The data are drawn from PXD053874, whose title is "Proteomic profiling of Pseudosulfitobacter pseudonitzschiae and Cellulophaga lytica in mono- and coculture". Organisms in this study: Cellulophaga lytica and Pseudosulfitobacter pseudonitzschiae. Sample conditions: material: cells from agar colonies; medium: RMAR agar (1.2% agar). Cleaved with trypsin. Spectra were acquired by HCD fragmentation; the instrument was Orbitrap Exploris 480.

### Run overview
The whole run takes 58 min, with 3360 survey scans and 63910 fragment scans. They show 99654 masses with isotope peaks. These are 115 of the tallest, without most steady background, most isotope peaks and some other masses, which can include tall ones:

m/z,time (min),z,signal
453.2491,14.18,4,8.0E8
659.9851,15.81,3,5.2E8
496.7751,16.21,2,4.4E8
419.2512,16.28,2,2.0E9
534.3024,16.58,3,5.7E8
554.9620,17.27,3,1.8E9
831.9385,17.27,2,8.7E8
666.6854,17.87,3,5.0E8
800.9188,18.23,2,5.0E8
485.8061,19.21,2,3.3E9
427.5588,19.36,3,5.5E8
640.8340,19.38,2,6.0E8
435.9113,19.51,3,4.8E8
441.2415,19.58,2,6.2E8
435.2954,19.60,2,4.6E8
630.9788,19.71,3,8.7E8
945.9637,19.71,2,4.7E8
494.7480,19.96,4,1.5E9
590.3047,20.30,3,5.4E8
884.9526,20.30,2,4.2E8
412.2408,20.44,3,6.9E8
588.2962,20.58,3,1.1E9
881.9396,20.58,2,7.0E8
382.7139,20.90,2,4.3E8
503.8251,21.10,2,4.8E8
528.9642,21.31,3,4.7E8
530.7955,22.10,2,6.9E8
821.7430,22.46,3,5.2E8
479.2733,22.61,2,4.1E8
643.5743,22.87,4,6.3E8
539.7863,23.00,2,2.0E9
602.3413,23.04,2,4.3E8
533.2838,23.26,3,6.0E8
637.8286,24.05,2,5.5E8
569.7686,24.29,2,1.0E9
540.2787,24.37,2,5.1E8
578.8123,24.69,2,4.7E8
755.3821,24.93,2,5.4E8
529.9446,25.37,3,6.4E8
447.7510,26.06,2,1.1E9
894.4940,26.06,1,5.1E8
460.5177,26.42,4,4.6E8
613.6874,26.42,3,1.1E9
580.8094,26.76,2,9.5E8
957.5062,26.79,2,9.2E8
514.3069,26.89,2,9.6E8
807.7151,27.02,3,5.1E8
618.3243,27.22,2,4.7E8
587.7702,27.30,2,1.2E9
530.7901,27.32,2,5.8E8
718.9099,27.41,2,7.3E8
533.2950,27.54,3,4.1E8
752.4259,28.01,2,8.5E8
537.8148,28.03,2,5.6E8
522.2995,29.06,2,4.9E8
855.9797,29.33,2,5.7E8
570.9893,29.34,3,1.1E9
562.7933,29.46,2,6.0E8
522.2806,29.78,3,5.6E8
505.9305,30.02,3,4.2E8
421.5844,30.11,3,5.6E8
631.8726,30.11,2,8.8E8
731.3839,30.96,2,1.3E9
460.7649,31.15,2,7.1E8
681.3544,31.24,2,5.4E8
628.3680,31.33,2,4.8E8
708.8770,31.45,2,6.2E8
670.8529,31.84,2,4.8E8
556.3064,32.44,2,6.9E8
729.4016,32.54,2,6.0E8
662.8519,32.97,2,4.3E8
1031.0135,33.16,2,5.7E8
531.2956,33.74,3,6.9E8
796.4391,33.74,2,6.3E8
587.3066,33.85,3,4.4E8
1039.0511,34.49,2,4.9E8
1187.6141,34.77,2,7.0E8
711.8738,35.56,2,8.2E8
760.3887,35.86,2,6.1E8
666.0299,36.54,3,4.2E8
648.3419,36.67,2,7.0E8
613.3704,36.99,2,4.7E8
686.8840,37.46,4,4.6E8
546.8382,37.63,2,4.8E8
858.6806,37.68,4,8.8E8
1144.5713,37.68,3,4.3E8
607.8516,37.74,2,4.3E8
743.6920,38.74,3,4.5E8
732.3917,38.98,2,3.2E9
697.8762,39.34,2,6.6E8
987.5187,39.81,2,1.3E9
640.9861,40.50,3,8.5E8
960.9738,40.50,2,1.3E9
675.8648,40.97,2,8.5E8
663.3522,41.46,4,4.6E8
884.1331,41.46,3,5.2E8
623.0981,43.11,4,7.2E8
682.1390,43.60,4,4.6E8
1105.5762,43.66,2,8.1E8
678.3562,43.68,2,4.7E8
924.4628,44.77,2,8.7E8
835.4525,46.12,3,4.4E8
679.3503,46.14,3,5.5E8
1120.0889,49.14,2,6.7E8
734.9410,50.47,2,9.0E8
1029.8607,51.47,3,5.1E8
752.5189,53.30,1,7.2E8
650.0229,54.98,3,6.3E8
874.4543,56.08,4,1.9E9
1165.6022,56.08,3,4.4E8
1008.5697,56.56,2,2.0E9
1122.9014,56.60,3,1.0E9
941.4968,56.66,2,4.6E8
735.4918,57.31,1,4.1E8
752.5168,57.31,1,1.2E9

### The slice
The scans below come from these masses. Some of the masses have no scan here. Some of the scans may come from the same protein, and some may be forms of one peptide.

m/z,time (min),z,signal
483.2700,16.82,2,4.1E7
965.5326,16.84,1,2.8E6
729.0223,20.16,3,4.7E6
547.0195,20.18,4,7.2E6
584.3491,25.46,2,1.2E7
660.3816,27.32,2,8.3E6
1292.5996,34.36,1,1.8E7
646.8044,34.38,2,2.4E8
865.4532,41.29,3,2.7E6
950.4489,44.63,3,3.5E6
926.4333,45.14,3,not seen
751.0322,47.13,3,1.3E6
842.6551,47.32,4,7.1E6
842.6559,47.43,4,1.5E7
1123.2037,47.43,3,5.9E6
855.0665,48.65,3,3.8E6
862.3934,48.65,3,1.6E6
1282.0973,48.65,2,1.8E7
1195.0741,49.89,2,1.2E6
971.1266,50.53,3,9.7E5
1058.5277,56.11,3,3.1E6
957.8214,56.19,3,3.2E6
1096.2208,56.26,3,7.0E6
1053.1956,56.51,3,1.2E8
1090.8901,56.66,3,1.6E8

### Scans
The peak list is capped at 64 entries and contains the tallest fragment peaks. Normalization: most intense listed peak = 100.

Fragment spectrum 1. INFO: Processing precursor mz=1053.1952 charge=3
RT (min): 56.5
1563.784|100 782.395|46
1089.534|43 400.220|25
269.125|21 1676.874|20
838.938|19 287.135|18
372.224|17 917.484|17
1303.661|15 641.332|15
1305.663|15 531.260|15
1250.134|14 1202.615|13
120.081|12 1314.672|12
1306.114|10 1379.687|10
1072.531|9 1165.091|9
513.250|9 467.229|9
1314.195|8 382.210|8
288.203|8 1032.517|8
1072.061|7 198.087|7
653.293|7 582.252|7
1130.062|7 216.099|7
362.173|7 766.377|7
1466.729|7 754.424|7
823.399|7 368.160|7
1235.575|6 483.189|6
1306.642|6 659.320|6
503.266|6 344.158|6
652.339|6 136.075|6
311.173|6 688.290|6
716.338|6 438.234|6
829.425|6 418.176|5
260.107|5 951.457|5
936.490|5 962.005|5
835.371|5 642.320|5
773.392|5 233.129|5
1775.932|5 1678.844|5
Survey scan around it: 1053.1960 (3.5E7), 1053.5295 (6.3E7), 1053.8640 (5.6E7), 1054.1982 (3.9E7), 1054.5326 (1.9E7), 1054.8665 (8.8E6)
Best candidate: GASALMQGLADGYFVLPYTIGDYLSHEIR (99%)
Protein: succinate dehydrogenase (Celly_1407, F0RHX0)
Fragment matches:
120.081: imm(F)
136.075: imm(Y)
198.087: b3-18
216.099: b3
260.107: int. MQ
269.125: b4-18
287.135: b4
288.203: y2
344.158: int. PYT-18
362.173: int. PYT
368.160: int. GYF
372.224: a5
382.210: b5-18
400.220: b5
467.229: int. GYFV
483.189: int. DGYF
503.266: a6
513.250: b6-18
531.260: b6
641.332: y5
652.339: y11(2+)
659.320: b7
716.338: b8
754.424: y6
773.392: y13-18(2+)
782.395: y13(2+)
829.425: b9
838.938: y14(2+)
917.484: y7
962.005: y16(2+)
1032.517: y8
1072.061: y18(2+)
1089.534: y9
1165.091: y20(2+)
1202.615: y10
1235.575: b13
1250.134: y22(2+)
1303.661: y11
1305.663: y23-17(2+)
1379.687: y24(2+)
1466.729: y12
1563.784: y13
1676.874: y14
1775.932: y15

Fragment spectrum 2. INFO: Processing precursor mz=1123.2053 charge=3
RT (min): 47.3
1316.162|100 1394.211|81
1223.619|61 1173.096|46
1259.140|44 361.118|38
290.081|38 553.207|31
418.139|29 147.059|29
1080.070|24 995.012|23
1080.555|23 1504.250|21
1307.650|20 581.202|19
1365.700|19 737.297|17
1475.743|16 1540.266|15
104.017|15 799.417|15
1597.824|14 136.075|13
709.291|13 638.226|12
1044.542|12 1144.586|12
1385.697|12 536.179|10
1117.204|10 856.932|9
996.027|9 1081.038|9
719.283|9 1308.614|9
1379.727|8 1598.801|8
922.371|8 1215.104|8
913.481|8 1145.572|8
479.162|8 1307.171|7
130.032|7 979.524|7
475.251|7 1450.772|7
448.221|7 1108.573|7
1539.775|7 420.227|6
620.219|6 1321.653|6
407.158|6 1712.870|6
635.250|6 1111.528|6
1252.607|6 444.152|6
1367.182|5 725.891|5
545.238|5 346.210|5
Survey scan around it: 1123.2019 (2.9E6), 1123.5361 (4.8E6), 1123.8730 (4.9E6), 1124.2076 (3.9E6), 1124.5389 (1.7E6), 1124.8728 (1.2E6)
Best candidate: C[+71.0371]DAGYGVNATGEAVYLDFASAIERYGKEQAK (90%)
Protein: succinate dehydrogenase (Celly_1407, F0RHX0)
Fragment matches:
136.075: imm(Y)
147.059: a1
290.081: b2
346.210: y3
361.118: b3
407.158: int. DAGY
418.139: b4
475.251: y4
553.207: a5
581.202: b5
620.219: b6-18
638.226: b6
719.283: b7-18
725.891: y13(2+)
737.297: b7
799.417: y14(2+)
856.932: y15(2+)
913.481: y16(2+)
922.371: b9
979.524: y8
995.012: y17(2+)
1044.542: y18(2+)
1080.070: y19(2+)
1108.573: y9
1117.204: precursor-18(3+)
1144.586: y20(2+)
1173.096: y21(2+)
1215.104: y22-17(2+)
1223.619: y22(2+)
1259.140: y23(2+)
1307.171: y24-18(2+)
1307.650: y24-17(2+)
1316.162: y24(2+)
1365.700: y25(2+)
1379.727: y12
1385.697: y26-17(2+)
1394.211: y26(2+)
1450.772: y13
1475.743: y27(2+)
1504.250: y28(2+)
1539.775: y29(2+)
1540.266: y29(2+) isotope
1597.824: y14
1712.870: y15

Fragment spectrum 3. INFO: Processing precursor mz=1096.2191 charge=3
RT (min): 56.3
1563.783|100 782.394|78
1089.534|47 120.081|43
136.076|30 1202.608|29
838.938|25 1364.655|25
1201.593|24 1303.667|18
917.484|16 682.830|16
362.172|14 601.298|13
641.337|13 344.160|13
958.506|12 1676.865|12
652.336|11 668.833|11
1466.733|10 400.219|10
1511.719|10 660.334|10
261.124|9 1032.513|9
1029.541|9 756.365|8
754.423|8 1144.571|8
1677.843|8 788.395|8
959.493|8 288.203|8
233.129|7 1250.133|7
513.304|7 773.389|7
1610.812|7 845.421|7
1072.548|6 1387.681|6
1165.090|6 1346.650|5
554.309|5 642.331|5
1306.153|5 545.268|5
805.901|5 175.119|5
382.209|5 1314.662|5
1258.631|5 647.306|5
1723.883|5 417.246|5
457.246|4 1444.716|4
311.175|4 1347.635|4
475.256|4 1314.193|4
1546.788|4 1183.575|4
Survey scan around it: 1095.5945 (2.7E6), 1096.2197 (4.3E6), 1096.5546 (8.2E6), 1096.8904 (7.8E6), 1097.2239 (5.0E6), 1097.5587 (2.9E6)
Against scan 1, this peptide measures about 129.07 Da heavier. The peaks in common include scan 1's y11(2+), y12, y13, y13(2+), y14, y14(2+), y20(2+) and y22(2+). Shifted by that mass: that scan's b6 to 660.334 (b7 here), b7 to 788.395 (b8 here), b8 to 845.421 (b9 here), b9 to 958.506 (b10 here), b13 to 1364.655 (b14 here).
Best candidate: LGASALM[Oxidation]QGLADGYFVLPYTIGDYLSHEIR (99%)
Protein: succinate dehydrogenase (Celly_1407, F0RHX0)
Fragment matches:
120.081: imm(F)
136.076: imm(Y)
175.119: y1
233.129: int. PY-28
261.124: int. PY
288.203: y2
311.175: b4-18
344.160: int. PYT-18
362.172: int. PYT
382.209: b5-18
400.219: b5
417.246: y3
475.256: int. LPYT
513.304: b6
545.268: y9(2+)
554.309: y4
641.337: y5
642.331: b7-18
647.306: int. PYTIGD
652.336: y11(2+)
660.334: b7
754.423: y6
773.389: y13-18(2+)
782.394: y13(2+)
788.395: b8
838.938: y14(2+)
845.421: b9
917.484: y7
958.506: b10
1029.541: b11
1032.513: y8
1089.534: y9
1144.571: b12
1165.090: y20(2+)
1183.575: b13-18
1201.593: b13
1202.608: y10
1250.133: y22(2+)
1303.667: y11
1346.650: b14-18
1347.635: b14-17
1364.655: b14
1387.681: y24(2+)
1466.733: y12
1511.719: b15
1546.788: b16-64
1563.783: y13
1676.865: y14
1723.883: b17

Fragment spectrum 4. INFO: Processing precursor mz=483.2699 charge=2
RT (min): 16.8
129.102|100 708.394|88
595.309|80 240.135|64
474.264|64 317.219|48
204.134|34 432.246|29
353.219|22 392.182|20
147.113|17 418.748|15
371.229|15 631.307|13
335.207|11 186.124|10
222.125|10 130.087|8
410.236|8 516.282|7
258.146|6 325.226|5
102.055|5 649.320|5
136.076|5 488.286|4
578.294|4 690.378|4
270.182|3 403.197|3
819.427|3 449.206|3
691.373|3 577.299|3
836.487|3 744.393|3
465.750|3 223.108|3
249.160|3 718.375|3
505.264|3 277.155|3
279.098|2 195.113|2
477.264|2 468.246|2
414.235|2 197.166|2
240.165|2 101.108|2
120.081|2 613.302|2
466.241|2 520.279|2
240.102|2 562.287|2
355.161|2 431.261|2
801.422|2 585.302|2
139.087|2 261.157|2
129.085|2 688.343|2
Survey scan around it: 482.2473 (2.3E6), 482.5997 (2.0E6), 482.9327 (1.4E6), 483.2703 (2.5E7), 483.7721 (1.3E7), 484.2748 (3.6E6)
Best candidate: EKIYDLGK (99%)
Protein: succinate dehydrogenase (Celly_1407, F0RHX0)
Fragment matches:
101.108: imm(K)
102.055: a1
129.102: y1-18
130.087: y1-17
136.076: imm(Y)
147.113: y1
186.124: y2-18
204.134: y2
240.135: b2-18
249.160: int. IY-28
258.146: b2
277.155: int. IY
279.098: int. YD
317.219: y3
353.219: b3-18
371.229: b3
392.182: int. IYD
410.236: y7-17(2+)
414.235: y4-18
418.748: y7(2+)
432.246: y4
449.206: int. YDLG
474.264: precursor-18(2+)
505.264: int. IYDL
516.282: b4-18
520.279: int. KIYD
577.299: y5-18
595.309: y5
631.307: b5-18
649.320: b5
690.378: y6-18
691.373: y6-17
708.394: y6
744.393: b6-18
801.422: b7-18
819.427: b7
836.487: y7

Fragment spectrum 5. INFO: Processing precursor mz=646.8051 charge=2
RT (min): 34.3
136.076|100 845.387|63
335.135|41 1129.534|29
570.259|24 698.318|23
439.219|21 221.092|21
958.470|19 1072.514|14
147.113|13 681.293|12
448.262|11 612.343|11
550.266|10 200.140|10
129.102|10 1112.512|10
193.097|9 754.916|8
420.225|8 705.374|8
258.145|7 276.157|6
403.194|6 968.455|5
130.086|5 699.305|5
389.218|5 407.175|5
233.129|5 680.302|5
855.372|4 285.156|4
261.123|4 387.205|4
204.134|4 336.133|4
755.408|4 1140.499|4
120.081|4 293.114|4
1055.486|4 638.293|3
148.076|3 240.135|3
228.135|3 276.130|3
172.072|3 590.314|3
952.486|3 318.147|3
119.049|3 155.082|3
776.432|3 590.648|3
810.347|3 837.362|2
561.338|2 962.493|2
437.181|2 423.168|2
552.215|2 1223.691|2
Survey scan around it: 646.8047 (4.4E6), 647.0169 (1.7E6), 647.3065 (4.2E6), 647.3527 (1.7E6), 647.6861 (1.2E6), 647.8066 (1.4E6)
Best candidate: YGNLFQMYEK (99%)
Protein: succinate dehydrogenase (Celly_1407, F0RHX0)
Fragment matches:
120.081: imm(F)
129.102: y1-18
130.086: y1-17
136.076: imm(Y)
147.113: y1
172.072: int. GN
193.097: a2
200.140: int. NL-28
221.092: b2
228.135: int. NL
258.145: y2-18
276.157: y2
285.156: int. GNL
293.114: int. YE
335.135: b3
389.218: int. LFQ
407.175: int. FQM
423.168: int. QMY
439.219: y3
552.215: int. QMYE
570.259: y4
638.293: precursor-17(2+)
680.302: y5-18
681.293: y5-17
698.318: y5
837.362: b7-17
845.387: y6
958.470: y7
1055.486: y8-17
1072.514: y8
1112.512: y9-17
1129.534: y9

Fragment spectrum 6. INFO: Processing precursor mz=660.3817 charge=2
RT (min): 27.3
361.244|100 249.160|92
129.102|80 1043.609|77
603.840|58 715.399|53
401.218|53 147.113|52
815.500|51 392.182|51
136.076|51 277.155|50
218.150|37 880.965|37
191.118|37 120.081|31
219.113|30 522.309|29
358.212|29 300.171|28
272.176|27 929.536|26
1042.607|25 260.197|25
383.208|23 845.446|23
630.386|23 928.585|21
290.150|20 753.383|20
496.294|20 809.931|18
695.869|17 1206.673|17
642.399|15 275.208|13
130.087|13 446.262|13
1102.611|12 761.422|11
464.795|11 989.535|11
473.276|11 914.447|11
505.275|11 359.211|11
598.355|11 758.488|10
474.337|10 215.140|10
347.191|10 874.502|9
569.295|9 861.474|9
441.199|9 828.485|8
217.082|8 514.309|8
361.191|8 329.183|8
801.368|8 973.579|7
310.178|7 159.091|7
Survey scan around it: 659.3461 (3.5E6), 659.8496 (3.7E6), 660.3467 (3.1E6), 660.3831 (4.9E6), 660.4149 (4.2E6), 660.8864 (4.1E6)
Best candidate: IYDLGKAIVEAK (99%)
Protein: succinate dehydrogenase (Celly_1407, F0RHX0)
Fragment matches:
129.102: y1-18
130.087: y1-17
136.076: imm(Y)
147.113: y1
218.150: y2
249.160: a2
277.155: b2
329.183: y3-18
347.191: y3
392.182: b3
446.262: y4
464.795: y9(2+)
522.309: y10(2+)
603.840: y11(2+)
630.386: y6
761.422: b7
815.500: y8
874.502: b8
928.585: y9
973.579: b9
1043.609: y10
1102.611: b10
1206.673: y11

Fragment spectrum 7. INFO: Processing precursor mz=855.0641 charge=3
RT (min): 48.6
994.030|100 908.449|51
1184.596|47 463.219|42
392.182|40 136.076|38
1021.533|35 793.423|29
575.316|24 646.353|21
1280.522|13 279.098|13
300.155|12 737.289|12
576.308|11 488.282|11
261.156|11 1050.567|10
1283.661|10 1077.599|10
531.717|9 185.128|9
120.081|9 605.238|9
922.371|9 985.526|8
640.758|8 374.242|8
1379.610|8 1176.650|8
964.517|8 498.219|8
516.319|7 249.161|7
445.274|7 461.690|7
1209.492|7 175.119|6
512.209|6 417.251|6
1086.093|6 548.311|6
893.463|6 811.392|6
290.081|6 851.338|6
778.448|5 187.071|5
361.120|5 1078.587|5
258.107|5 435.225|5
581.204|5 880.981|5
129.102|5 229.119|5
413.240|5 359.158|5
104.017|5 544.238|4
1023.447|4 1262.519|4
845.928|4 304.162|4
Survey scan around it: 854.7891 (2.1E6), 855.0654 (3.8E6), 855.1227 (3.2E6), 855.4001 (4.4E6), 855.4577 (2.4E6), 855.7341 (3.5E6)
Against scan 2, the neutral mass is about 804.42 Da lighter. The peaks in common include that scan's b2, b3, b5, b7 and b9. Moved by the same mass: scan 2's y12 to 575.316 (y5 here), y13 to 646.353 (y6 here), y15 to 908.449 (y8 here).
Best candidate: C[+71.0371]DAGYGVNATGEAVYLDFASAIER (90%)
Protein: succinate dehydrogenase (Celly_1407, F0RHX0)
Fragment matches:
120.081: imm(F)
136.076: imm(Y)
175.119: y1
185.128: int. AI
187.071: int. DA
229.119: int. LD
258.107: int. GEA
290.081: b2
300.155: int. EAV
304.162: y2
359.158: int. ATGE
361.120: b3
417.251: y3
488.282: y4
575.316: y5
581.204: b5
646.353: y6
737.289: b7
793.423: y7
851.338: b8
908.449: y8
922.371: b9
1021.533: y9
1184.596: y10
1209.492: b12
1262.519: b13-18
1280.522: b13
1283.661: y11
Probably co-isolated: YDIAIPEGVDANKVLADYVAAIGGK, 3+, precursor 854.79. Ions: y3 261.156, b2 279.098, y4 374.242, b3 392.182, y5 445.274, b4 463.219, y6 516.319, b5 576.308, y8 778.448, y10 964.517, y11 1077.599

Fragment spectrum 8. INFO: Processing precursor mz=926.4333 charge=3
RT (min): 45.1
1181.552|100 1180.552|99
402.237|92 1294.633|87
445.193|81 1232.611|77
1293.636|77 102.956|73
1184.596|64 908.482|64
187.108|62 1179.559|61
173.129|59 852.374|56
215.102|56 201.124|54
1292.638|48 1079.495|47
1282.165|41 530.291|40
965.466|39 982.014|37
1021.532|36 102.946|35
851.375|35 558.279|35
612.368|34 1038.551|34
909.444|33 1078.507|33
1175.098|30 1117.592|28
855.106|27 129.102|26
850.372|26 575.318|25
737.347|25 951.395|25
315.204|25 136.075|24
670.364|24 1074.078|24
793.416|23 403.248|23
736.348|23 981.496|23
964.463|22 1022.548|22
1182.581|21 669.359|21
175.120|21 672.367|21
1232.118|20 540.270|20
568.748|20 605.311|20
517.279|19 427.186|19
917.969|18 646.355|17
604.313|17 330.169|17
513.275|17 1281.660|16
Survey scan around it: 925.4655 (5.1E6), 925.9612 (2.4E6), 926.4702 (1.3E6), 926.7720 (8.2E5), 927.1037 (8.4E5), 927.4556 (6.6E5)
Against scan 7, this peptide measures about 214.11 Da heavier. Recurring here: scan 7's y1, y5, y6, y7, y9 and y10. Shifted by that mass: that scan's b7 to 951.395 (b9 here).
Best candidate: ERCDAGYGVNATGEAVYLDFASAIER (90%)
Protein: succinate dehydrogenase (Celly_1407, F0RHX0)
Fragment matches:
136.075: imm(Y)
175.120: y1
568.748: b11(2+)
575.318: y5
646.355: y6
793.416: y7
951.395: b9
1021.532: y9
1184.596: y10

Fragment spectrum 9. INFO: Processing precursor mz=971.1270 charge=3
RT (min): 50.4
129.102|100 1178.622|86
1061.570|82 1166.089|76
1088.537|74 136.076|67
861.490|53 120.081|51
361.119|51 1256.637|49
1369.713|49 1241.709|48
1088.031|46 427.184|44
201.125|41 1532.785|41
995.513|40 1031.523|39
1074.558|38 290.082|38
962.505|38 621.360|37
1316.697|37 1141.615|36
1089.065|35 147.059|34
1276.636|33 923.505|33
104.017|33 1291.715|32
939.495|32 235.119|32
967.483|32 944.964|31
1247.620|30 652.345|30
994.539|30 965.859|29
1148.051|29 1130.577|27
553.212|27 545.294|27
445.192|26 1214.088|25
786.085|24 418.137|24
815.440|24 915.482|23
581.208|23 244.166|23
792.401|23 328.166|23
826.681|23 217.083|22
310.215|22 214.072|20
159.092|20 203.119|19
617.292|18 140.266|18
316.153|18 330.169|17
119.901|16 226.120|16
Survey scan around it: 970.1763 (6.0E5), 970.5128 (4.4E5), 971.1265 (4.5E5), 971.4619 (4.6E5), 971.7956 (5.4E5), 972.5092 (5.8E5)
Against scan 7, this peptide measures about 348.19 Da heavier. Recurring here: that scan's b2, b3 and b5. Moved by the same mass: scan 7's y2 to 652.345 (y5 here), y5 to 923.505 (y8 here), y6 to 994.539 (y9 here), y7 to 1141.615 (y10 here), y8 to 1256.637 (y11 here).
Best candidate: C[+71.0371]DAGYGVNATGEAVYLDFASAIERYGK (90%)
Protein: succinate dehydrogenase (Celly_1407, F0RHX0)
Fragment matches:
120.081: imm(F)
129.102: y1-18
136.076: imm(Y)
147.059: a1
290.082: b2
361.119: b3
418.137: b4
553.212: a5
581.208: b5
652.345: y5
923.505: y8
944.964: y17(2+)
994.539: y9
995.513: y18(2+)
1088.031: y20(2+)
1088.537: y20(2+) isotope
1141.615: y10
1166.089: y22(2+)
1247.620: y23(2+)
1256.637: y11
1369.713: y12
1532.785: y13

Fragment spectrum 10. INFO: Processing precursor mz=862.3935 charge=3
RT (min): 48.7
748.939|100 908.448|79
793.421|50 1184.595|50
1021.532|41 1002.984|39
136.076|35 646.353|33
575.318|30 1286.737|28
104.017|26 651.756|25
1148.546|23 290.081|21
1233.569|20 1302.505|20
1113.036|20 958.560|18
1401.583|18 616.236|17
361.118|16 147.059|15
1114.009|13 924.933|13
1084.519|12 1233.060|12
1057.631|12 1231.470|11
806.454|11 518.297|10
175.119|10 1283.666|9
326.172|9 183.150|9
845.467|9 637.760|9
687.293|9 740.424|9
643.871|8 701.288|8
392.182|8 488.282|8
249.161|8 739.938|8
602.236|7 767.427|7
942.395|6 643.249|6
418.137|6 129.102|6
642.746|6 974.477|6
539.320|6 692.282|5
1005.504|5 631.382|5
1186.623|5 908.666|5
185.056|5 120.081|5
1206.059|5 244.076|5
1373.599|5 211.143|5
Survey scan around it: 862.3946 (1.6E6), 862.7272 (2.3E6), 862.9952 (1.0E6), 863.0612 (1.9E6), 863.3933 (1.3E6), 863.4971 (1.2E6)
Best candidate: C[Propionamide]DAGYGVNATGEAVYLDFASAIER with a sodium ion in place of a proton (+21.982 Da) (unlocalised) (40%)
Protein: succinate dehydrogenase (Celly_1407, F0RHX0), if the peptide is right
Fragment matches:
120.081: imm(F)
136.076: imm(Y)
147.059: a1
175.119: y1
290.081: b2
361.118: b3
392.182: int. YLD
418.137: b4
488.282: y4
575.318: y5
646.353: y6
793.421: y7
908.448: y8
924.933: y17(2+)
974.477: y18(2+)
1002.984: y19(2+)
1021.532: y9
1084.519: y20(2+)
1113.036: y21(2+)
1148.546: y22(2+)
1184.595: y10
1206.059: y23(2+)
1231.470: b12
1283.666: y11
1302.505: b13
1401.583: b14

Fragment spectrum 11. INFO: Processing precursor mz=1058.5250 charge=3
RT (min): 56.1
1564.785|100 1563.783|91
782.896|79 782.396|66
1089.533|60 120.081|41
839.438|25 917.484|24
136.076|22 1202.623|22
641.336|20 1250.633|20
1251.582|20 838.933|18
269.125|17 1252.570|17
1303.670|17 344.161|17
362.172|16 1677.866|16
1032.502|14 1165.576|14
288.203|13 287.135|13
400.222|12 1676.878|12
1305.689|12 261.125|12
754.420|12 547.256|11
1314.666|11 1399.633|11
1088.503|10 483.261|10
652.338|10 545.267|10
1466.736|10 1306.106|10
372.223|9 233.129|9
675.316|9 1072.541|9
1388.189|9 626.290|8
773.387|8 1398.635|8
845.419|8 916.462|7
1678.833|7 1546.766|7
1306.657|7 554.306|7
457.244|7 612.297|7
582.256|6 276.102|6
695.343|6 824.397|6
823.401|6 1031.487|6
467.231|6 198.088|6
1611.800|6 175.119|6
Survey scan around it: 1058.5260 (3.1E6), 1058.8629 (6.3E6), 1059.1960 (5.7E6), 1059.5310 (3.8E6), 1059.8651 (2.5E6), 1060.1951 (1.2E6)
Relative to scan 1, this peptide measures about 15.99 Da heavier. Shared peaks include scan 1's y10, y11, y11(2+), y12, y13, y13(2+), y14 and y14(2+). Moved by the same mass: that scan's b6 to 547.256, b7 to 675.316, b9 to 845.419, b13 to 1251.582.
Best candidate: GASALM[Oxidation]QGLADGYFVLPYTIGDYLSHEIR (99%)
Protein: succinate dehydrogenase (Celly_1407, F0RHX0)
Fragment matches:
120.081: imm(F)
136.076: imm(Y)
175.119: y1
198.088: b3-18
233.129: int. PY-28
261.125: int. PY
269.125: b4-18
276.102: int. M[Oxidation]Q
287.135: b4
288.203: y2
344.161: int. PYT-18
362.172: int. PYT
372.223: a5
400.222: b5
467.231: int. GYFV
483.261: b6-64
545.267: y9(2+)
547.256: b6
554.306: y4
641.336: y5
652.338: y11(2+)
675.316: b7
754.420: y6
773.387: y13-18(2+)
782.396: y13(2+)
782.896: y13(2+) isotope
838.933: y14(2+)
839.438: y14(2+) isotope
845.419: b9
916.462: b10
917.484: y7
1031.487: b11
1032.502: y8
1088.503: b12
1089.533: y9
1202.623: y10
1251.582: b13
1303.670: y11
1398.635: b14
1399.633: b14 isotope
1466.736: y12
1546.766: y13-17
1563.783: y13
1564.785: y13 isotope
1676.878: y14

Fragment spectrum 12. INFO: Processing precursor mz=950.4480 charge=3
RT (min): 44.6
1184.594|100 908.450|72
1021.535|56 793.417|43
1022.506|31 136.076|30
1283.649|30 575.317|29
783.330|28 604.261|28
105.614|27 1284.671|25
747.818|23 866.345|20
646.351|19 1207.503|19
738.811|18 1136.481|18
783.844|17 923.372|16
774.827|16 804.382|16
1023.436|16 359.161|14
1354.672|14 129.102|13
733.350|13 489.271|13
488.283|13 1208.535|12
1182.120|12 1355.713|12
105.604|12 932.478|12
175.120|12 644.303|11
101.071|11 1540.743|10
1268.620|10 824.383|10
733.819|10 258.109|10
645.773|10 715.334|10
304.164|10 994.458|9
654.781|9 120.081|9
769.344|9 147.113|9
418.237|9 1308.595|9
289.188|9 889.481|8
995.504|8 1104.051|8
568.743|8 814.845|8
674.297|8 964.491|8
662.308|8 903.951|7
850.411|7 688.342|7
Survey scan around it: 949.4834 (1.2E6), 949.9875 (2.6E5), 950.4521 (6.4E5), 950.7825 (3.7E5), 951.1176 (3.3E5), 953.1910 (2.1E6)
Best candidate: ERC[+71.0371]DAGYGVNATGEAVYLDFASAIER as its M+1 isotope (90%)
Protein: succinate dehydrogenase (Celly_1407, F0RHX0)
Fragment matches:
120.081: imm(F)
136.076: imm(Y)
175.120: y1
258.109: int. GEA
304.164: y2
488.283: y4
568.743: b10(2+)
575.317: y5
604.261: b11(2+)
645.773: b12-18(2+)
646.351: y6
654.781: b12(2+)
674.297: b13-18(2+)
738.811: b14-18(2+)
747.818: b14(2+)
774.827: b15-17(2+)
783.330: b15(2+)
793.417: y7
866.345: b7
908.450: y8
923.372: b8
1021.535: y9
1136.481: b10
1184.594: y10
1207.503: b11
1283.649: y11
1540.743: y14

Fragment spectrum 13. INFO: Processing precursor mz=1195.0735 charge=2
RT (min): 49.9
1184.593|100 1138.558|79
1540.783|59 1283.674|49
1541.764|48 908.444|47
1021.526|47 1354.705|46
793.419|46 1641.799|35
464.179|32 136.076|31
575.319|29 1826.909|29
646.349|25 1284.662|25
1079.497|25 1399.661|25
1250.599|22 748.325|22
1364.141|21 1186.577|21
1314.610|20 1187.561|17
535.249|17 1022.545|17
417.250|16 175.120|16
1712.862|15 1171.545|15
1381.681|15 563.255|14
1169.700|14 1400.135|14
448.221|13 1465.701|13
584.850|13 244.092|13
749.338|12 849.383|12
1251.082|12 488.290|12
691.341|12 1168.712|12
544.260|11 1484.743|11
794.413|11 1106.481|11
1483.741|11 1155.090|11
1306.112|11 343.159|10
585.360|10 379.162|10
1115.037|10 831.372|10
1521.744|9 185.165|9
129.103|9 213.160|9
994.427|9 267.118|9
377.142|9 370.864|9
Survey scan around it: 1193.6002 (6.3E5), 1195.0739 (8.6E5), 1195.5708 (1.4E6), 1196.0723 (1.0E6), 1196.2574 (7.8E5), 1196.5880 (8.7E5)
Relative to scan 8, the neutral mass is about 388.15 Da lighter. Recurring here: that scan's y1, y5, y6, y7, y9 and y10. Shifted by that mass: scan 8's b9 to 563.255 (b6 here).
Best candidate: DAGYGVNATGEAVYLDFASAIER (99%)
Protein: succinate dehydrogenase (Celly_1407, F0RHX0)
Fragment matches:
136.076: imm(Y)
175.120: y1
244.092: b3
417.250: y3
464.179: b5
488.290: y4
563.255: b6
575.319: y5
646.349: y6
748.325: b8
793.419: y7
831.372: b9-18
849.383: b9
908.444: y8
1021.526: y9
1106.481: b12
1184.593: y10
1186.577: precursor-17(2+)
1283.674: y11
1354.705: y12
1483.741: y13
1484.743: y13 isotope
1540.783: y14
1641.799: y15
1712.862: y16
1826.909: y17

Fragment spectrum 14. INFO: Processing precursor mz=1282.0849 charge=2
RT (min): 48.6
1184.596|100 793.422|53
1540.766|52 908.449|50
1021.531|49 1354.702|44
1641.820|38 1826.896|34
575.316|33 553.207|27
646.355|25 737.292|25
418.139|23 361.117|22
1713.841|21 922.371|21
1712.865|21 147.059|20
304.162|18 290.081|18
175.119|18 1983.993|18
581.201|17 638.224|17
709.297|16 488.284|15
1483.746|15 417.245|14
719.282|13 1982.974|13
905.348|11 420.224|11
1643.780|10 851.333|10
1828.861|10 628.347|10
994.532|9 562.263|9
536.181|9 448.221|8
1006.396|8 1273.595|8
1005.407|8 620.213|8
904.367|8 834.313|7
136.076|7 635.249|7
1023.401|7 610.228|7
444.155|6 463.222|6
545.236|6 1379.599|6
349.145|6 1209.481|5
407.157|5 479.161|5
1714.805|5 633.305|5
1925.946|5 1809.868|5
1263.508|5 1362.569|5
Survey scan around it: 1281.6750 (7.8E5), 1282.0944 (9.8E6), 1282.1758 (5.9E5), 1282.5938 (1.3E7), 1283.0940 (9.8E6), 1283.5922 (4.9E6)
The same neutral mass as scan 7, in a different charge state and at about the same time. The peaks in common include that scan's y3, y4, y5, y6, y7, y8, y9 and y10.
Best candidate: C[+71.0371]DAGYGVNATGEAVYLDFASAIER (90%)
Protein: succinate dehydrogenase (Celly_1407, F0RHX0)
Fragment matches:
136.076: imm(Y)
147.059: a1
175.119: y1
290.081: b2
304.162: y2
361.117: b3
407.157: int. DAGY
417.245: y3
418.139: b4
463.222: int. EAVY
488.284: y4
553.207: a5
575.316: y5
581.201: b5
610.228: a6
620.213: b6-18
628.347: y6-18
638.224: b6
646.355: y6
709.297: a7
719.282: b7-18
737.292: b7
793.422: y7
834.313: b8-17
851.333: b8
904.367: b9-18
905.348: b9-17
908.449: y8
922.371: b9
1005.407: b10-18
1006.396: b10-17
1021.531: y9
1184.596: y10
1209.481: b12
1263.508: b13-17
1354.702: y12
1362.569: b14-17
1379.599: b14
1483.746: y13
1540.766: y14
1641.820: y15
1712.865: y16
1809.868: y17-17
1826.896: y17
1925.946: y18
1982.974: y19
1983.993: y19 isotope

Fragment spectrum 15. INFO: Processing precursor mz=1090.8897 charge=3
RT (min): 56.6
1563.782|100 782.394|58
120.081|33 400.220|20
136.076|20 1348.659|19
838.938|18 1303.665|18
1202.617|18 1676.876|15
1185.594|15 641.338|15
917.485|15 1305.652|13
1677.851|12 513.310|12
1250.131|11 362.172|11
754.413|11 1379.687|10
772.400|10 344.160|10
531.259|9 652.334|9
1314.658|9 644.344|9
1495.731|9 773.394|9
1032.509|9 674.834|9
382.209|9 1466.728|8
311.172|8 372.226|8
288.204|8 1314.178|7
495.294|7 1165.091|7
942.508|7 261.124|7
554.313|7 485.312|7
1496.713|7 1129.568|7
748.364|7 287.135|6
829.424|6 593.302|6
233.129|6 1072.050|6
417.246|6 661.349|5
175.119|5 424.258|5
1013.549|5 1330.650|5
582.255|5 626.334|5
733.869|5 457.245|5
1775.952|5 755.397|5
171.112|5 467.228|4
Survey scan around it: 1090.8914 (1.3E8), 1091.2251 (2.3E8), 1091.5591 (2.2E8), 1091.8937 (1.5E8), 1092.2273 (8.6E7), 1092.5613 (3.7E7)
Relative to scan 3, this peptide measures about 15.99 Da lighter. Shared peaks include scan 3's y11(2+), y12, y13, y13(2+), y14, y14(2+), y20(2+) and y22(2+). Shifted by that mass: that scan's b7 to 644.344, b8 to 772.400, b9 to 829.424, b10 to 942.508, b11 to 1013.549.
Best candidate: LGASALMQGLADGYFVLPYTIGDYLSHEIR (99%)
Protein: succinate dehydrogenase (Celly_1407, F0RHX0)
Fragment matches:
120.081: imm(F)
136.076: imm(Y)
171.112: b2
175.119: y1
233.129: int. PY-28
261.124: int. PY
287.135: int. GASA
288.204: y2
311.172: b4-18
344.160: int. PYT-18
362.172: int. PYT
372.226: a5
382.209: b5-18
400.220: b5
417.246: y3
467.228: int. GYFV
495.294: b6-18
593.302: y10-17(2+)
626.334: b7-18
641.338: y5
644.344: b7
652.334: y11(2+)
733.869: y12(2+)
772.400: b8
773.394: y13-18(2+)
782.394: y13(2+)
829.424: b9
838.938: y14(2+)
917.485: y7
942.508: b10
1013.549: b11
1032.509: y8
1072.050: y18(2+)
1129.568: y19(2+)
1165.091: y20(2+)
1185.594: b13
1202.617: y10
1250.131: y22(2+)
1303.665: y11
1305.652: y23-17(2+)
1330.650: b14-18
1348.659: b14
1379.687: y24(2+)
1466.728: y12
1495.731: b15
1563.782: y13
1676.876: y14

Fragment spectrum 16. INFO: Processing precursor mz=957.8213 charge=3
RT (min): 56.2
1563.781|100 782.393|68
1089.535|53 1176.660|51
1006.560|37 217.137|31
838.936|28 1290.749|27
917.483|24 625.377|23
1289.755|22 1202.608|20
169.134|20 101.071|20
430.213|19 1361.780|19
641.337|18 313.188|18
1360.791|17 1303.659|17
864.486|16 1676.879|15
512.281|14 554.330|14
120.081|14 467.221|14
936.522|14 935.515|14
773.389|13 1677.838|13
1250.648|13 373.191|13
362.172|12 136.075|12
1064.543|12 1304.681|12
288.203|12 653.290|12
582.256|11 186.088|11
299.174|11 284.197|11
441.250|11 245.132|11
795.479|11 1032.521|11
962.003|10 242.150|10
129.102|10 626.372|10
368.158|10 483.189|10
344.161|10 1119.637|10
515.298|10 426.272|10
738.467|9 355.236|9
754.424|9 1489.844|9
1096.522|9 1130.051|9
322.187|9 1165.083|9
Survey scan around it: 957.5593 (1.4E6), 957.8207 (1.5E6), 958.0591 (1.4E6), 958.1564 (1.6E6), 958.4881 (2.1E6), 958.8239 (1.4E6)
Relative to scan 1, the neutral mass is about 286.12 Da lighter. Recurring here: scan 1's y10, y11, y13, y13(2+), y14, y14(2+), y16(2+) and y20(2+). Shifted by that mass: that scan's b6 to 245.132 (b2 here), b7 to 373.191 (b3 here), b8 to 430.213 (b4 here).
Best candidate: LMQGLADGYFVLPYTIGDYLSHEIR (99%)
Protein: succinate dehydrogenase (Celly_1407, F0RHX0)
Fragment matches:
101.071: imm(Q)
120.081: imm(F)
136.075: imm(Y)
186.088: int. QG
217.137: a2
242.150: int. GLA
245.132: b2
288.203: y2
299.174: int. QGL
344.161: int. PYT-18
362.172: int. PYT
368.158: int. GYF
373.191: b3
430.213: b4
467.221: int. LSHE
483.189: int. DGYF
641.337: y5
754.424: y6
773.389: y13-18(2+)
782.393: y13(2+)
838.936: y14(2+)
917.483: y7
962.003: y16(2+)
1032.521: y8
1089.535: y9
1096.522: b10
1165.083: y20(2+)
1202.608: y10
1303.659: y11
1563.781: y13
1676.879: y14

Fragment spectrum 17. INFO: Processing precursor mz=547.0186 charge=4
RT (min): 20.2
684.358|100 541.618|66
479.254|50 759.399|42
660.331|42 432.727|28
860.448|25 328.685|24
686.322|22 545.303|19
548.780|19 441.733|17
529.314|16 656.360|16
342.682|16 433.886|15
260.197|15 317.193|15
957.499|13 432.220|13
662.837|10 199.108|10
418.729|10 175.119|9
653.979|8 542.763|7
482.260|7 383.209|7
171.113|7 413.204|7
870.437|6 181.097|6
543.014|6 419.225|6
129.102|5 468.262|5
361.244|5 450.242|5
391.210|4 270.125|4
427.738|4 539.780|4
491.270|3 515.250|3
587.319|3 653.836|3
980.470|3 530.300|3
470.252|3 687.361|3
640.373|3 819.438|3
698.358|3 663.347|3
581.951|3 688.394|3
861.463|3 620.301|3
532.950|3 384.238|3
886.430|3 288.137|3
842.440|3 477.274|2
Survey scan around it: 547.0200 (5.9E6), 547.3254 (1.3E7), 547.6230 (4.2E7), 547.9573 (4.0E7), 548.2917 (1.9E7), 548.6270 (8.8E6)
Best candidate: KPTDLSEDERDYYLERR (90%)
Protein: succinate dehydrogenase (Celly_1407, F0RHX0)
Fragment matches:
175.119: y1
433.886: y9(3+)
441.733: y6-17(2+)
450.242: y6(2+)
515.250: y11(3+)
542.763: precursor-17(4+)
543.014: precursor-17(4+) isotope
581.951: y13(3+)
620.301: y14(3+)
653.979: y15(3+)
686.322: y16(3+)
886.430: b8
980.470: y15(2+)
Probably co-isolated: GGLRYHPTVDIDAAR, 3+, precursor 547.62. Ions: y3 317.193, b4 384.238, y6 660.331, b6 684.358, y8 860.448

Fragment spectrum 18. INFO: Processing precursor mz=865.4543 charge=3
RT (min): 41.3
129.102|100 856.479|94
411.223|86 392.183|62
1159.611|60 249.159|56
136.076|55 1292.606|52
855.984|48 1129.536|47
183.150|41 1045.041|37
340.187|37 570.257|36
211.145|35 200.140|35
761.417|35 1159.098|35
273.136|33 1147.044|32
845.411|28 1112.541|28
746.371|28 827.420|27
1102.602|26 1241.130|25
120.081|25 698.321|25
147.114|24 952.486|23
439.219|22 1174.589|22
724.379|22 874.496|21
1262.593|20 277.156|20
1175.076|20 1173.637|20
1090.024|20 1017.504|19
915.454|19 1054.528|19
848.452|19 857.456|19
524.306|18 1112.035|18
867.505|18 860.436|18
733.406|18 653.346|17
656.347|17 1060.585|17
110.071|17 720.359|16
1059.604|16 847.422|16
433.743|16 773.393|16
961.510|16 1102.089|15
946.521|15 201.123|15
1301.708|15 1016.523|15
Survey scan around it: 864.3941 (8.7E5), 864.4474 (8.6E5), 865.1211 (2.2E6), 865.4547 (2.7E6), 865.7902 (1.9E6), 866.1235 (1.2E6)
Best candidate: IYDLGKAIVEAKYGNLFQMYEK as its M+1 isotope (99%)
Protein: succinate dehydrogenase (Celly_1407, F0RHX0)
Fragment matches:
120.081: imm(F)
129.102: y1-18
136.076: imm(Y)
147.114: y1
200.140: int. KA
249.159: a2
277.156: b2
392.183: b3
439.219: y3
570.257: y4
698.321: y5
746.371: y12(2+)
761.417: b7
827.420: y21(3+)
856.479: b8-18
860.436: y14(2+)
874.496: b8
952.486: y16(2+)
1016.523: y17(2+)
1045.041: y18(2+)
1102.602: b10
1129.536: y9
1159.098: y20(2+)
1159.611: b20(2+)
1173.637: b11
1292.606: y10

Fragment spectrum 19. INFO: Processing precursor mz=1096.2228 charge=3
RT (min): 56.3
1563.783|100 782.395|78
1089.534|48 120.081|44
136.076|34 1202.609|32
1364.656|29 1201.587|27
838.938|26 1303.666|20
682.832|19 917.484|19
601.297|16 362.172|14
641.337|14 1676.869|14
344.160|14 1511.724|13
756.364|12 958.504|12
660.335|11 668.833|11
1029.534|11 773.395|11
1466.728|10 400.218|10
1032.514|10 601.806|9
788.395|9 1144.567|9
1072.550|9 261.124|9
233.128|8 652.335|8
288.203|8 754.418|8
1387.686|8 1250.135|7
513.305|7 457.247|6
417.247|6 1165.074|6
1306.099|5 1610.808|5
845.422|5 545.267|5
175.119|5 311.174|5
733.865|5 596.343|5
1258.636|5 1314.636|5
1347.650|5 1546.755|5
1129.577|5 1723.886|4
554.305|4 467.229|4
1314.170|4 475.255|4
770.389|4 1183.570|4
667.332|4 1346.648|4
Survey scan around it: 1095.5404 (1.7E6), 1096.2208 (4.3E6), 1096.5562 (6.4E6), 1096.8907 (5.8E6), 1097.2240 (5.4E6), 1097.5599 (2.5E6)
Same precursor as scan 3 and at about the same time. The peaks in common include that scan's y12, y13, y13(2+), y14, y14(2+), y20(2+), y22(2+) and y24(2+).
Best candidate: LGASALM[Oxidation]QGLADGYFVLPYTIGDYLSHEIR (99%)
Protein: succinate dehydrogenase (Celly_1407, F0RHX0)
Fragment matches:
120.081: imm(F)
136.076: imm(Y)
175.119: y1
233.128: int. PY-28
261.124: int. PY
288.203: y2
311.174: b4-18
344.160: int. PYT-18
362.172: int. PYT
400.218: b5
417.247: y3
467.229: int. GYFV
475.255: int. LPYT
513.305: b6
545.267: y9(2+)
554.305: y4
596.343: b7-64
601.806: y10(2+)
641.337: y5
652.335: y11(2+)
660.335: b7
733.865: y12(2+)
754.418: y6
770.389: b8-18
773.395: y13-18(2+)
782.395: y13(2+)
788.395: b8
838.938: y14(2+)
845.422: b9
917.484: y7
958.504: b10
1029.534: b11
1032.514: y8
1089.534: y9
1129.577: y19(2+)
1144.567: b12
1165.074: y20(2+)
1183.570: b13-18
1201.587: b13
1202.609: y10
1250.135: y22(2+)
1303.666: y11
1314.170: y23(2+)
1346.648: b14-18
1347.650: b14-18 isotope
1364.656: b14
1387.686: y24(2+)
1466.728: y12
1511.724: b15
1546.755: y13-17
1563.783: y13
1610.808: b16
1676.869: y14
1723.886: b17

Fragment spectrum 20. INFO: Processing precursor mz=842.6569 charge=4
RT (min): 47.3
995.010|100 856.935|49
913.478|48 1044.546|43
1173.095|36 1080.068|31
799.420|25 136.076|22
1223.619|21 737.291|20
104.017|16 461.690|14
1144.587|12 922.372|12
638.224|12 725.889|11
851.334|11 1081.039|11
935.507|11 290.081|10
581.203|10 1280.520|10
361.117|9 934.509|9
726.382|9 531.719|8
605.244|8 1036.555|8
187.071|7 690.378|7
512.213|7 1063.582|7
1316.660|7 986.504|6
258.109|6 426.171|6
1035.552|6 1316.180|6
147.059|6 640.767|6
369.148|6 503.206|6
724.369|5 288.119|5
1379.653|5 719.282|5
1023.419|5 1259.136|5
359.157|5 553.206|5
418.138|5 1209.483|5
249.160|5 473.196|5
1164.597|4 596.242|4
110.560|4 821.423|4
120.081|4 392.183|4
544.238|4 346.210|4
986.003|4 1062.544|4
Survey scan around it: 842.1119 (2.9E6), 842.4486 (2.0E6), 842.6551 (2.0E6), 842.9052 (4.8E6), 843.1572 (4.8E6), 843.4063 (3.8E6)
The same neutral mass as scan 2, in a different charge state and at about the same time. The peaks in common include scan 2's y16(2+), y17(2+), y18(2+), y19(2+), y20(2+), y21(2+), y22(2+) and y23(2+).
Best candidate: C[+71.0371]DAGYGVNATGEAVYLDFASAIERYGKEQAK (90%)
Protein: succinate dehydrogenase (Celly_1407, F0RHX0)
Fragment matches:
120.081: imm(F)
136.076: imm(Y)
147.059: a1
187.071: int. DA
258.109: int. EQ
288.119: int. TGE
290.081: b2
346.210: y3
359.157: int. ATGE
361.117: b3
392.183: int. YLD
418.138: b4
553.206: a5
581.203: b5
638.224: b6
690.378: y12(2+)
719.282: b7-18
725.889: y13(2+)
737.291: b7
799.420: y14(2+)
851.334: b8
856.935: y15(2+)
913.478: y16(2+)
922.372: b9
986.003: y17-18(2+)
986.504: y17-17(2+)
995.010: y17(2+)
1023.419: b10
1035.552: y18-18(2+)
1044.546: y18(2+)
1080.068: y19(2+)
1144.587: y20(2+)
1164.597: y21-17(2+)
1173.095: y21(2+)
1209.483: b12
1223.619: y22(2+)
1259.136: y23(2+)
1280.520: b13

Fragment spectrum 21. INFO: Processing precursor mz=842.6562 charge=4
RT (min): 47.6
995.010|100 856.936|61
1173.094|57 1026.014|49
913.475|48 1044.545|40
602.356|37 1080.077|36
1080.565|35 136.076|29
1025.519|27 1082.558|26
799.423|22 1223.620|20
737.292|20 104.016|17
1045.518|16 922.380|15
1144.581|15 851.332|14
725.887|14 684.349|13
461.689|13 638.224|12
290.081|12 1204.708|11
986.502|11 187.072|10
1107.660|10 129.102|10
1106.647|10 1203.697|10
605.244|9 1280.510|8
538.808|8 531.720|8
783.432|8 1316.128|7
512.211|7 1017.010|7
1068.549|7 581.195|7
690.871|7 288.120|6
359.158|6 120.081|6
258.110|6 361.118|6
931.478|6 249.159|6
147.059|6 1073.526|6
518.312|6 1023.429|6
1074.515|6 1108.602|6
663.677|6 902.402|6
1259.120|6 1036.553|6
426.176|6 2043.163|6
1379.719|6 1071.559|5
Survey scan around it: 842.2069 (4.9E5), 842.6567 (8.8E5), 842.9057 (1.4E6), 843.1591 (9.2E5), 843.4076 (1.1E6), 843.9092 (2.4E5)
Same neutral mass as scan 2, at another charge and at about the same time. Recurring here: that scan's y16(2+), y17(2+), y18(2+), y19(2+), y20(2+), y21(2+), y22(2+) and y23(2+).
Best candidate: C[+71.0371]DAGYGVNATGEAVYLDFASAIERYGKEQAK (90%)
Protein: succinate dehydrogenase (Celly_1407, F0RHX0)
Fragment matches:
120.081: imm(F)
129.102: y1-18
136.076: imm(Y)
147.059: a1
187.072: int. DA
258.110: int. EQ
288.120: int. TGE
290.081: b2
359.158: int. ATGE
361.118: b3
581.195: b5
638.224: b6
663.677: y17(3+)
725.887: y13(2+)
737.292: b7
799.423: y14(2+)
851.332: b8
856.936: y15(2+)
913.475: y16(2+)
922.380: b9
986.502: y17-17(2+)
995.010: y17(2+)
1023.429: b10
1044.545: y18(2+)
1071.559: y19-17(2+)
1074.515: b30(3+)
1080.077: y19(2+)
1144.581: y20(2+)
1173.094: y21(2+)
1223.620: y22(2+)
1259.120: y23(2+)
1280.510: b13
1379.719: y12

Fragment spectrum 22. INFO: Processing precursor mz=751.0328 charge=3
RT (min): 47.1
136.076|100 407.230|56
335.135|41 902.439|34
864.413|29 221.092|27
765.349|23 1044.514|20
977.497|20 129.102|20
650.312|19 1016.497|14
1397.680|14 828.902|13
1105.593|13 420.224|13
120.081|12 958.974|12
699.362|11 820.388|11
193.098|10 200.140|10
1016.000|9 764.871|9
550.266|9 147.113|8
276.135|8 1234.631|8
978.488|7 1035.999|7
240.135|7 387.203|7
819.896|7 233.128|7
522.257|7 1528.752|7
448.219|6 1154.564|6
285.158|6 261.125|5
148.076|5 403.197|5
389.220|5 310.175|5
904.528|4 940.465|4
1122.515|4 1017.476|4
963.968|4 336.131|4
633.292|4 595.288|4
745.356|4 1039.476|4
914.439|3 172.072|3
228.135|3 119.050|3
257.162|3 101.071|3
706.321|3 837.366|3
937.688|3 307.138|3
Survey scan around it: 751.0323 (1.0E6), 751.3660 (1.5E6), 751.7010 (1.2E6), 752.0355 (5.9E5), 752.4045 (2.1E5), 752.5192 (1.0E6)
Relative to scan 5, the neutral mass is about 958.48 Da heavier. Shared peaks include that scan's b2, b3 and y1. Moved by the same mass: scan 5's y2 to 1234.631 (y10 here), y3 to 1397.680 (y11 here), y4 to 1528.752 (y12 here).
Best candidate: YGNLFQMYEKIVDQDPYK (99%)
Protein: succinate dehydrogenase (Celly_1407, F0RHX0)
Fragment matches:
101.071: imm(Q)
120.081: imm(F)
129.102: y1-18
136.076: imm(Y)
147.113: y1
172.072: int. GN
193.098: a2
200.140: int. NL-28
221.092: b2
228.135: int. NL
233.128: int. PY-28
261.125: int. PY
276.135: int. FQ
285.158: int. GNL
307.138: a3
310.175: y2
335.135: b3
389.220: y3-18
407.230: y3
420.224: a4
448.219: b4
522.257: y4
595.288: b5
633.292: y5-17
650.312: y5
699.362: y11(2+)
706.321: b6-17
745.356: precursor-17(3+)
764.871: y12(2+)
765.349: y6
819.896: y13-18(2+)
820.388: y13-17(2+)
828.902: y13(2+)
837.366: b7-17
864.413: y7
902.439: y14(2+)
958.974: y15(2+)
977.497: y8
1016.000: y16(2+)
1016.497: y16(2+) isotope
1035.999: y17-17(2+)
1044.514: y17(2+)
1105.593: y9
1234.631: y10
1397.680: y11
1528.752: y12

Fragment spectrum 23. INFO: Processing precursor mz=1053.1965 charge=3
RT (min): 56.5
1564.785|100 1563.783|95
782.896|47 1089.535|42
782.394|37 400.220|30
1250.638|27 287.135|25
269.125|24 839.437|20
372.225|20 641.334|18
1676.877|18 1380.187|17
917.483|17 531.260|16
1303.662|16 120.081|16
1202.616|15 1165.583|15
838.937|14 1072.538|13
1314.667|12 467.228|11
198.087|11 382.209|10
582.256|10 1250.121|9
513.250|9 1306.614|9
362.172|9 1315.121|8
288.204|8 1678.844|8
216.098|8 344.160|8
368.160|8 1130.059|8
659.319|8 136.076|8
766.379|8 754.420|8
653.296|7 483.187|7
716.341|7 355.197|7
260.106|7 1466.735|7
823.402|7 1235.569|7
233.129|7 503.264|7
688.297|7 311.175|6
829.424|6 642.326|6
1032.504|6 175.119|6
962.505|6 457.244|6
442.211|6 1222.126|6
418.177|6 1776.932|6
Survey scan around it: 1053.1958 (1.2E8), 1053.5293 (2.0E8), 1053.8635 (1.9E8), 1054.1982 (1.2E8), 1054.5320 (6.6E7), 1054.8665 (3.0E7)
Same precursor as scan 1 and at about the same time. Shared peaks include that scan's y10, y11, y12, y13, y13(2+), y14, y14(2+) and y22(2+).
Best candidate: GASALMQGLADGYFVLPYTIGDYLSHEIR (99%)
Protein: succinate dehydrogenase (Celly_1407, F0RHX0)
Fragment matches:
120.081: imm(F)
136.076: imm(Y)
175.119: y1
198.087: b3-18
216.098: b3
260.106: int. MQ
269.125: b4-18
287.135: b4
288.204: y2
344.160: int. PYT-18
362.172: int. PYT
368.160: int. GYF
372.225: a5
382.209: b5-18
400.220: b5
467.228: int. GYFV
483.187: int. DGYF
503.264: a6
513.250: b6-18
531.260: b6
641.334: y5
659.319: b7
716.341: b8
754.420: y6
782.394: y13(2+)
782.896: y13(2+) isotope
829.424: b9
838.937: y14(2+)
839.437: y14(2+) isotope
917.483: y7
1032.504: y8
1089.535: y9
1202.616: y10
1235.569: b13
1250.121: y22(2+)
1303.662: y11
1466.735: y12
1563.783: y13
1564.785: y13 isotope
1676.877: y14

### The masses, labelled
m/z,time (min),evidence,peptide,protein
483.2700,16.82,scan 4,EKIYDLGK,succinate dehydrogenase (F0RHX0)
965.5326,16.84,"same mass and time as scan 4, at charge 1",EKIYDLGK,succinate dehydrogenase (F0RHX0)
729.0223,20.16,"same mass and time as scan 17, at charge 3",KPTDLSEDERDYYLERR,succinate dehydrogenase (F0RHX0)
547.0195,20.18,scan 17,KPTDLSEDERDYYLERR,succinate dehydrogenase (F0RHX0)
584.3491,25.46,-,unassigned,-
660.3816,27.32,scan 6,IYDLGKAIVEAK,succinate dehydrogenase (F0RHX0)
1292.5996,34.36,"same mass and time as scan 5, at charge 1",YGNLFQMYEK,succinate dehydrogenase (F0RHX0)
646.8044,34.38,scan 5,YGNLFQMYEK,succinate dehydrogenase (F0RHX0)
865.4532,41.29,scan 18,IYDLGKAIVEAKYGNLFQMYEK as its M+1 isotope,succinate dehydrogenase (F0RHX0)
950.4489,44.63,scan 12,ERC[+71.0371]DAGYGVNATGEAVYLDFASAIER as its M+1 isotope,succinate dehydrogenase (F0RHX0)
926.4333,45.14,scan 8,ERCDAGYGVNATGEAVYLDFASAIER,succinate dehydrogenase (F0RHX0)
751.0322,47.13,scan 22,YGNLFQMYEKIVDQDPYK,succinate dehydrogenase (F0RHX0)
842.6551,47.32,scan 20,C[+71.0371]DAGYGVNATGEAVYLDFASAIERYGKEQAK,succinate dehydrogenase (F0RHX0)
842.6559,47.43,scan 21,C[+71.0371]DAGYGVNATGEAVYLDFASAIERYGKEQAK,succinate dehydrogenase (F0RHX0)
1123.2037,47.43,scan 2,C[+71.0371]DAGYGVNATGEAVYLDFASAIERYGKEQAK,succinate dehydrogenase (F0RHX0)
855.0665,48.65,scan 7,C[+71.0371]DAGYGVNATGEAVYLDFASAIER,succinate dehydrogenase (F0RHX0)
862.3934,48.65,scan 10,"C[Propionamide]DAGYGVNATGEAVYLDFASAIER and a sodium ion in place of a proton (+21.982 Da), position not fixed by the fragments (only a guess)","succinate dehydrogenase (F0RHX0), if the peptide is right"
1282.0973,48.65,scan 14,C[+71.0371]DAGYGVNATGEAVYLDFASAIER,succinate dehydrogenase (F0RHX0)
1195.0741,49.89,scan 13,DAGYGVNATGEAVYLDFASAIER,succinate dehydrogenase (F0RHX0)
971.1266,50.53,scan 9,C[+71.0371]DAGYGVNATGEAVYLDFASAIERYGK,succinate dehydrogenase (F0RHX0)
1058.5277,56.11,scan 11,GASALM[Oxidation]QGLADGYFVLPYTIGDYLSHEIR,succinate dehydrogenase (F0RHX0)
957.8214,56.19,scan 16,LMQGLADGYFVLPYTIGDYLSHEIR,succinate dehydrogenase (F0RHX0)
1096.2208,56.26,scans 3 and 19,LGASALM[Oxidation]QGLADGYFVLPYTIGDYLSHEIR,succinate dehydrogenase (F0RHX0)
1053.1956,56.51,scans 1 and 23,GASALMQGLADGYFVLPYTIGDYLSHEIR,succinate dehydrogenase (F0RHX0)
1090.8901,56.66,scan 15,LGASALMQGLADGYFVLPYTIGDYLSHEIR,succinate dehydrogenase (F0RHX0)

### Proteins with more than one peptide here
- Scans 1, 2, 3, 4, 5, 6, 7, 8, 9, 11, 12, 13, 14, 15, 16, 17, 18, 19, 20, 21, 22 and 23: 14 peptides of succinate dehydrogenase (Celly_1407, F0RHX0). These scans cover residues 312-328, 347-379, 389-420 and 465-494 of its 671 residues. Scan 10 may belong here too.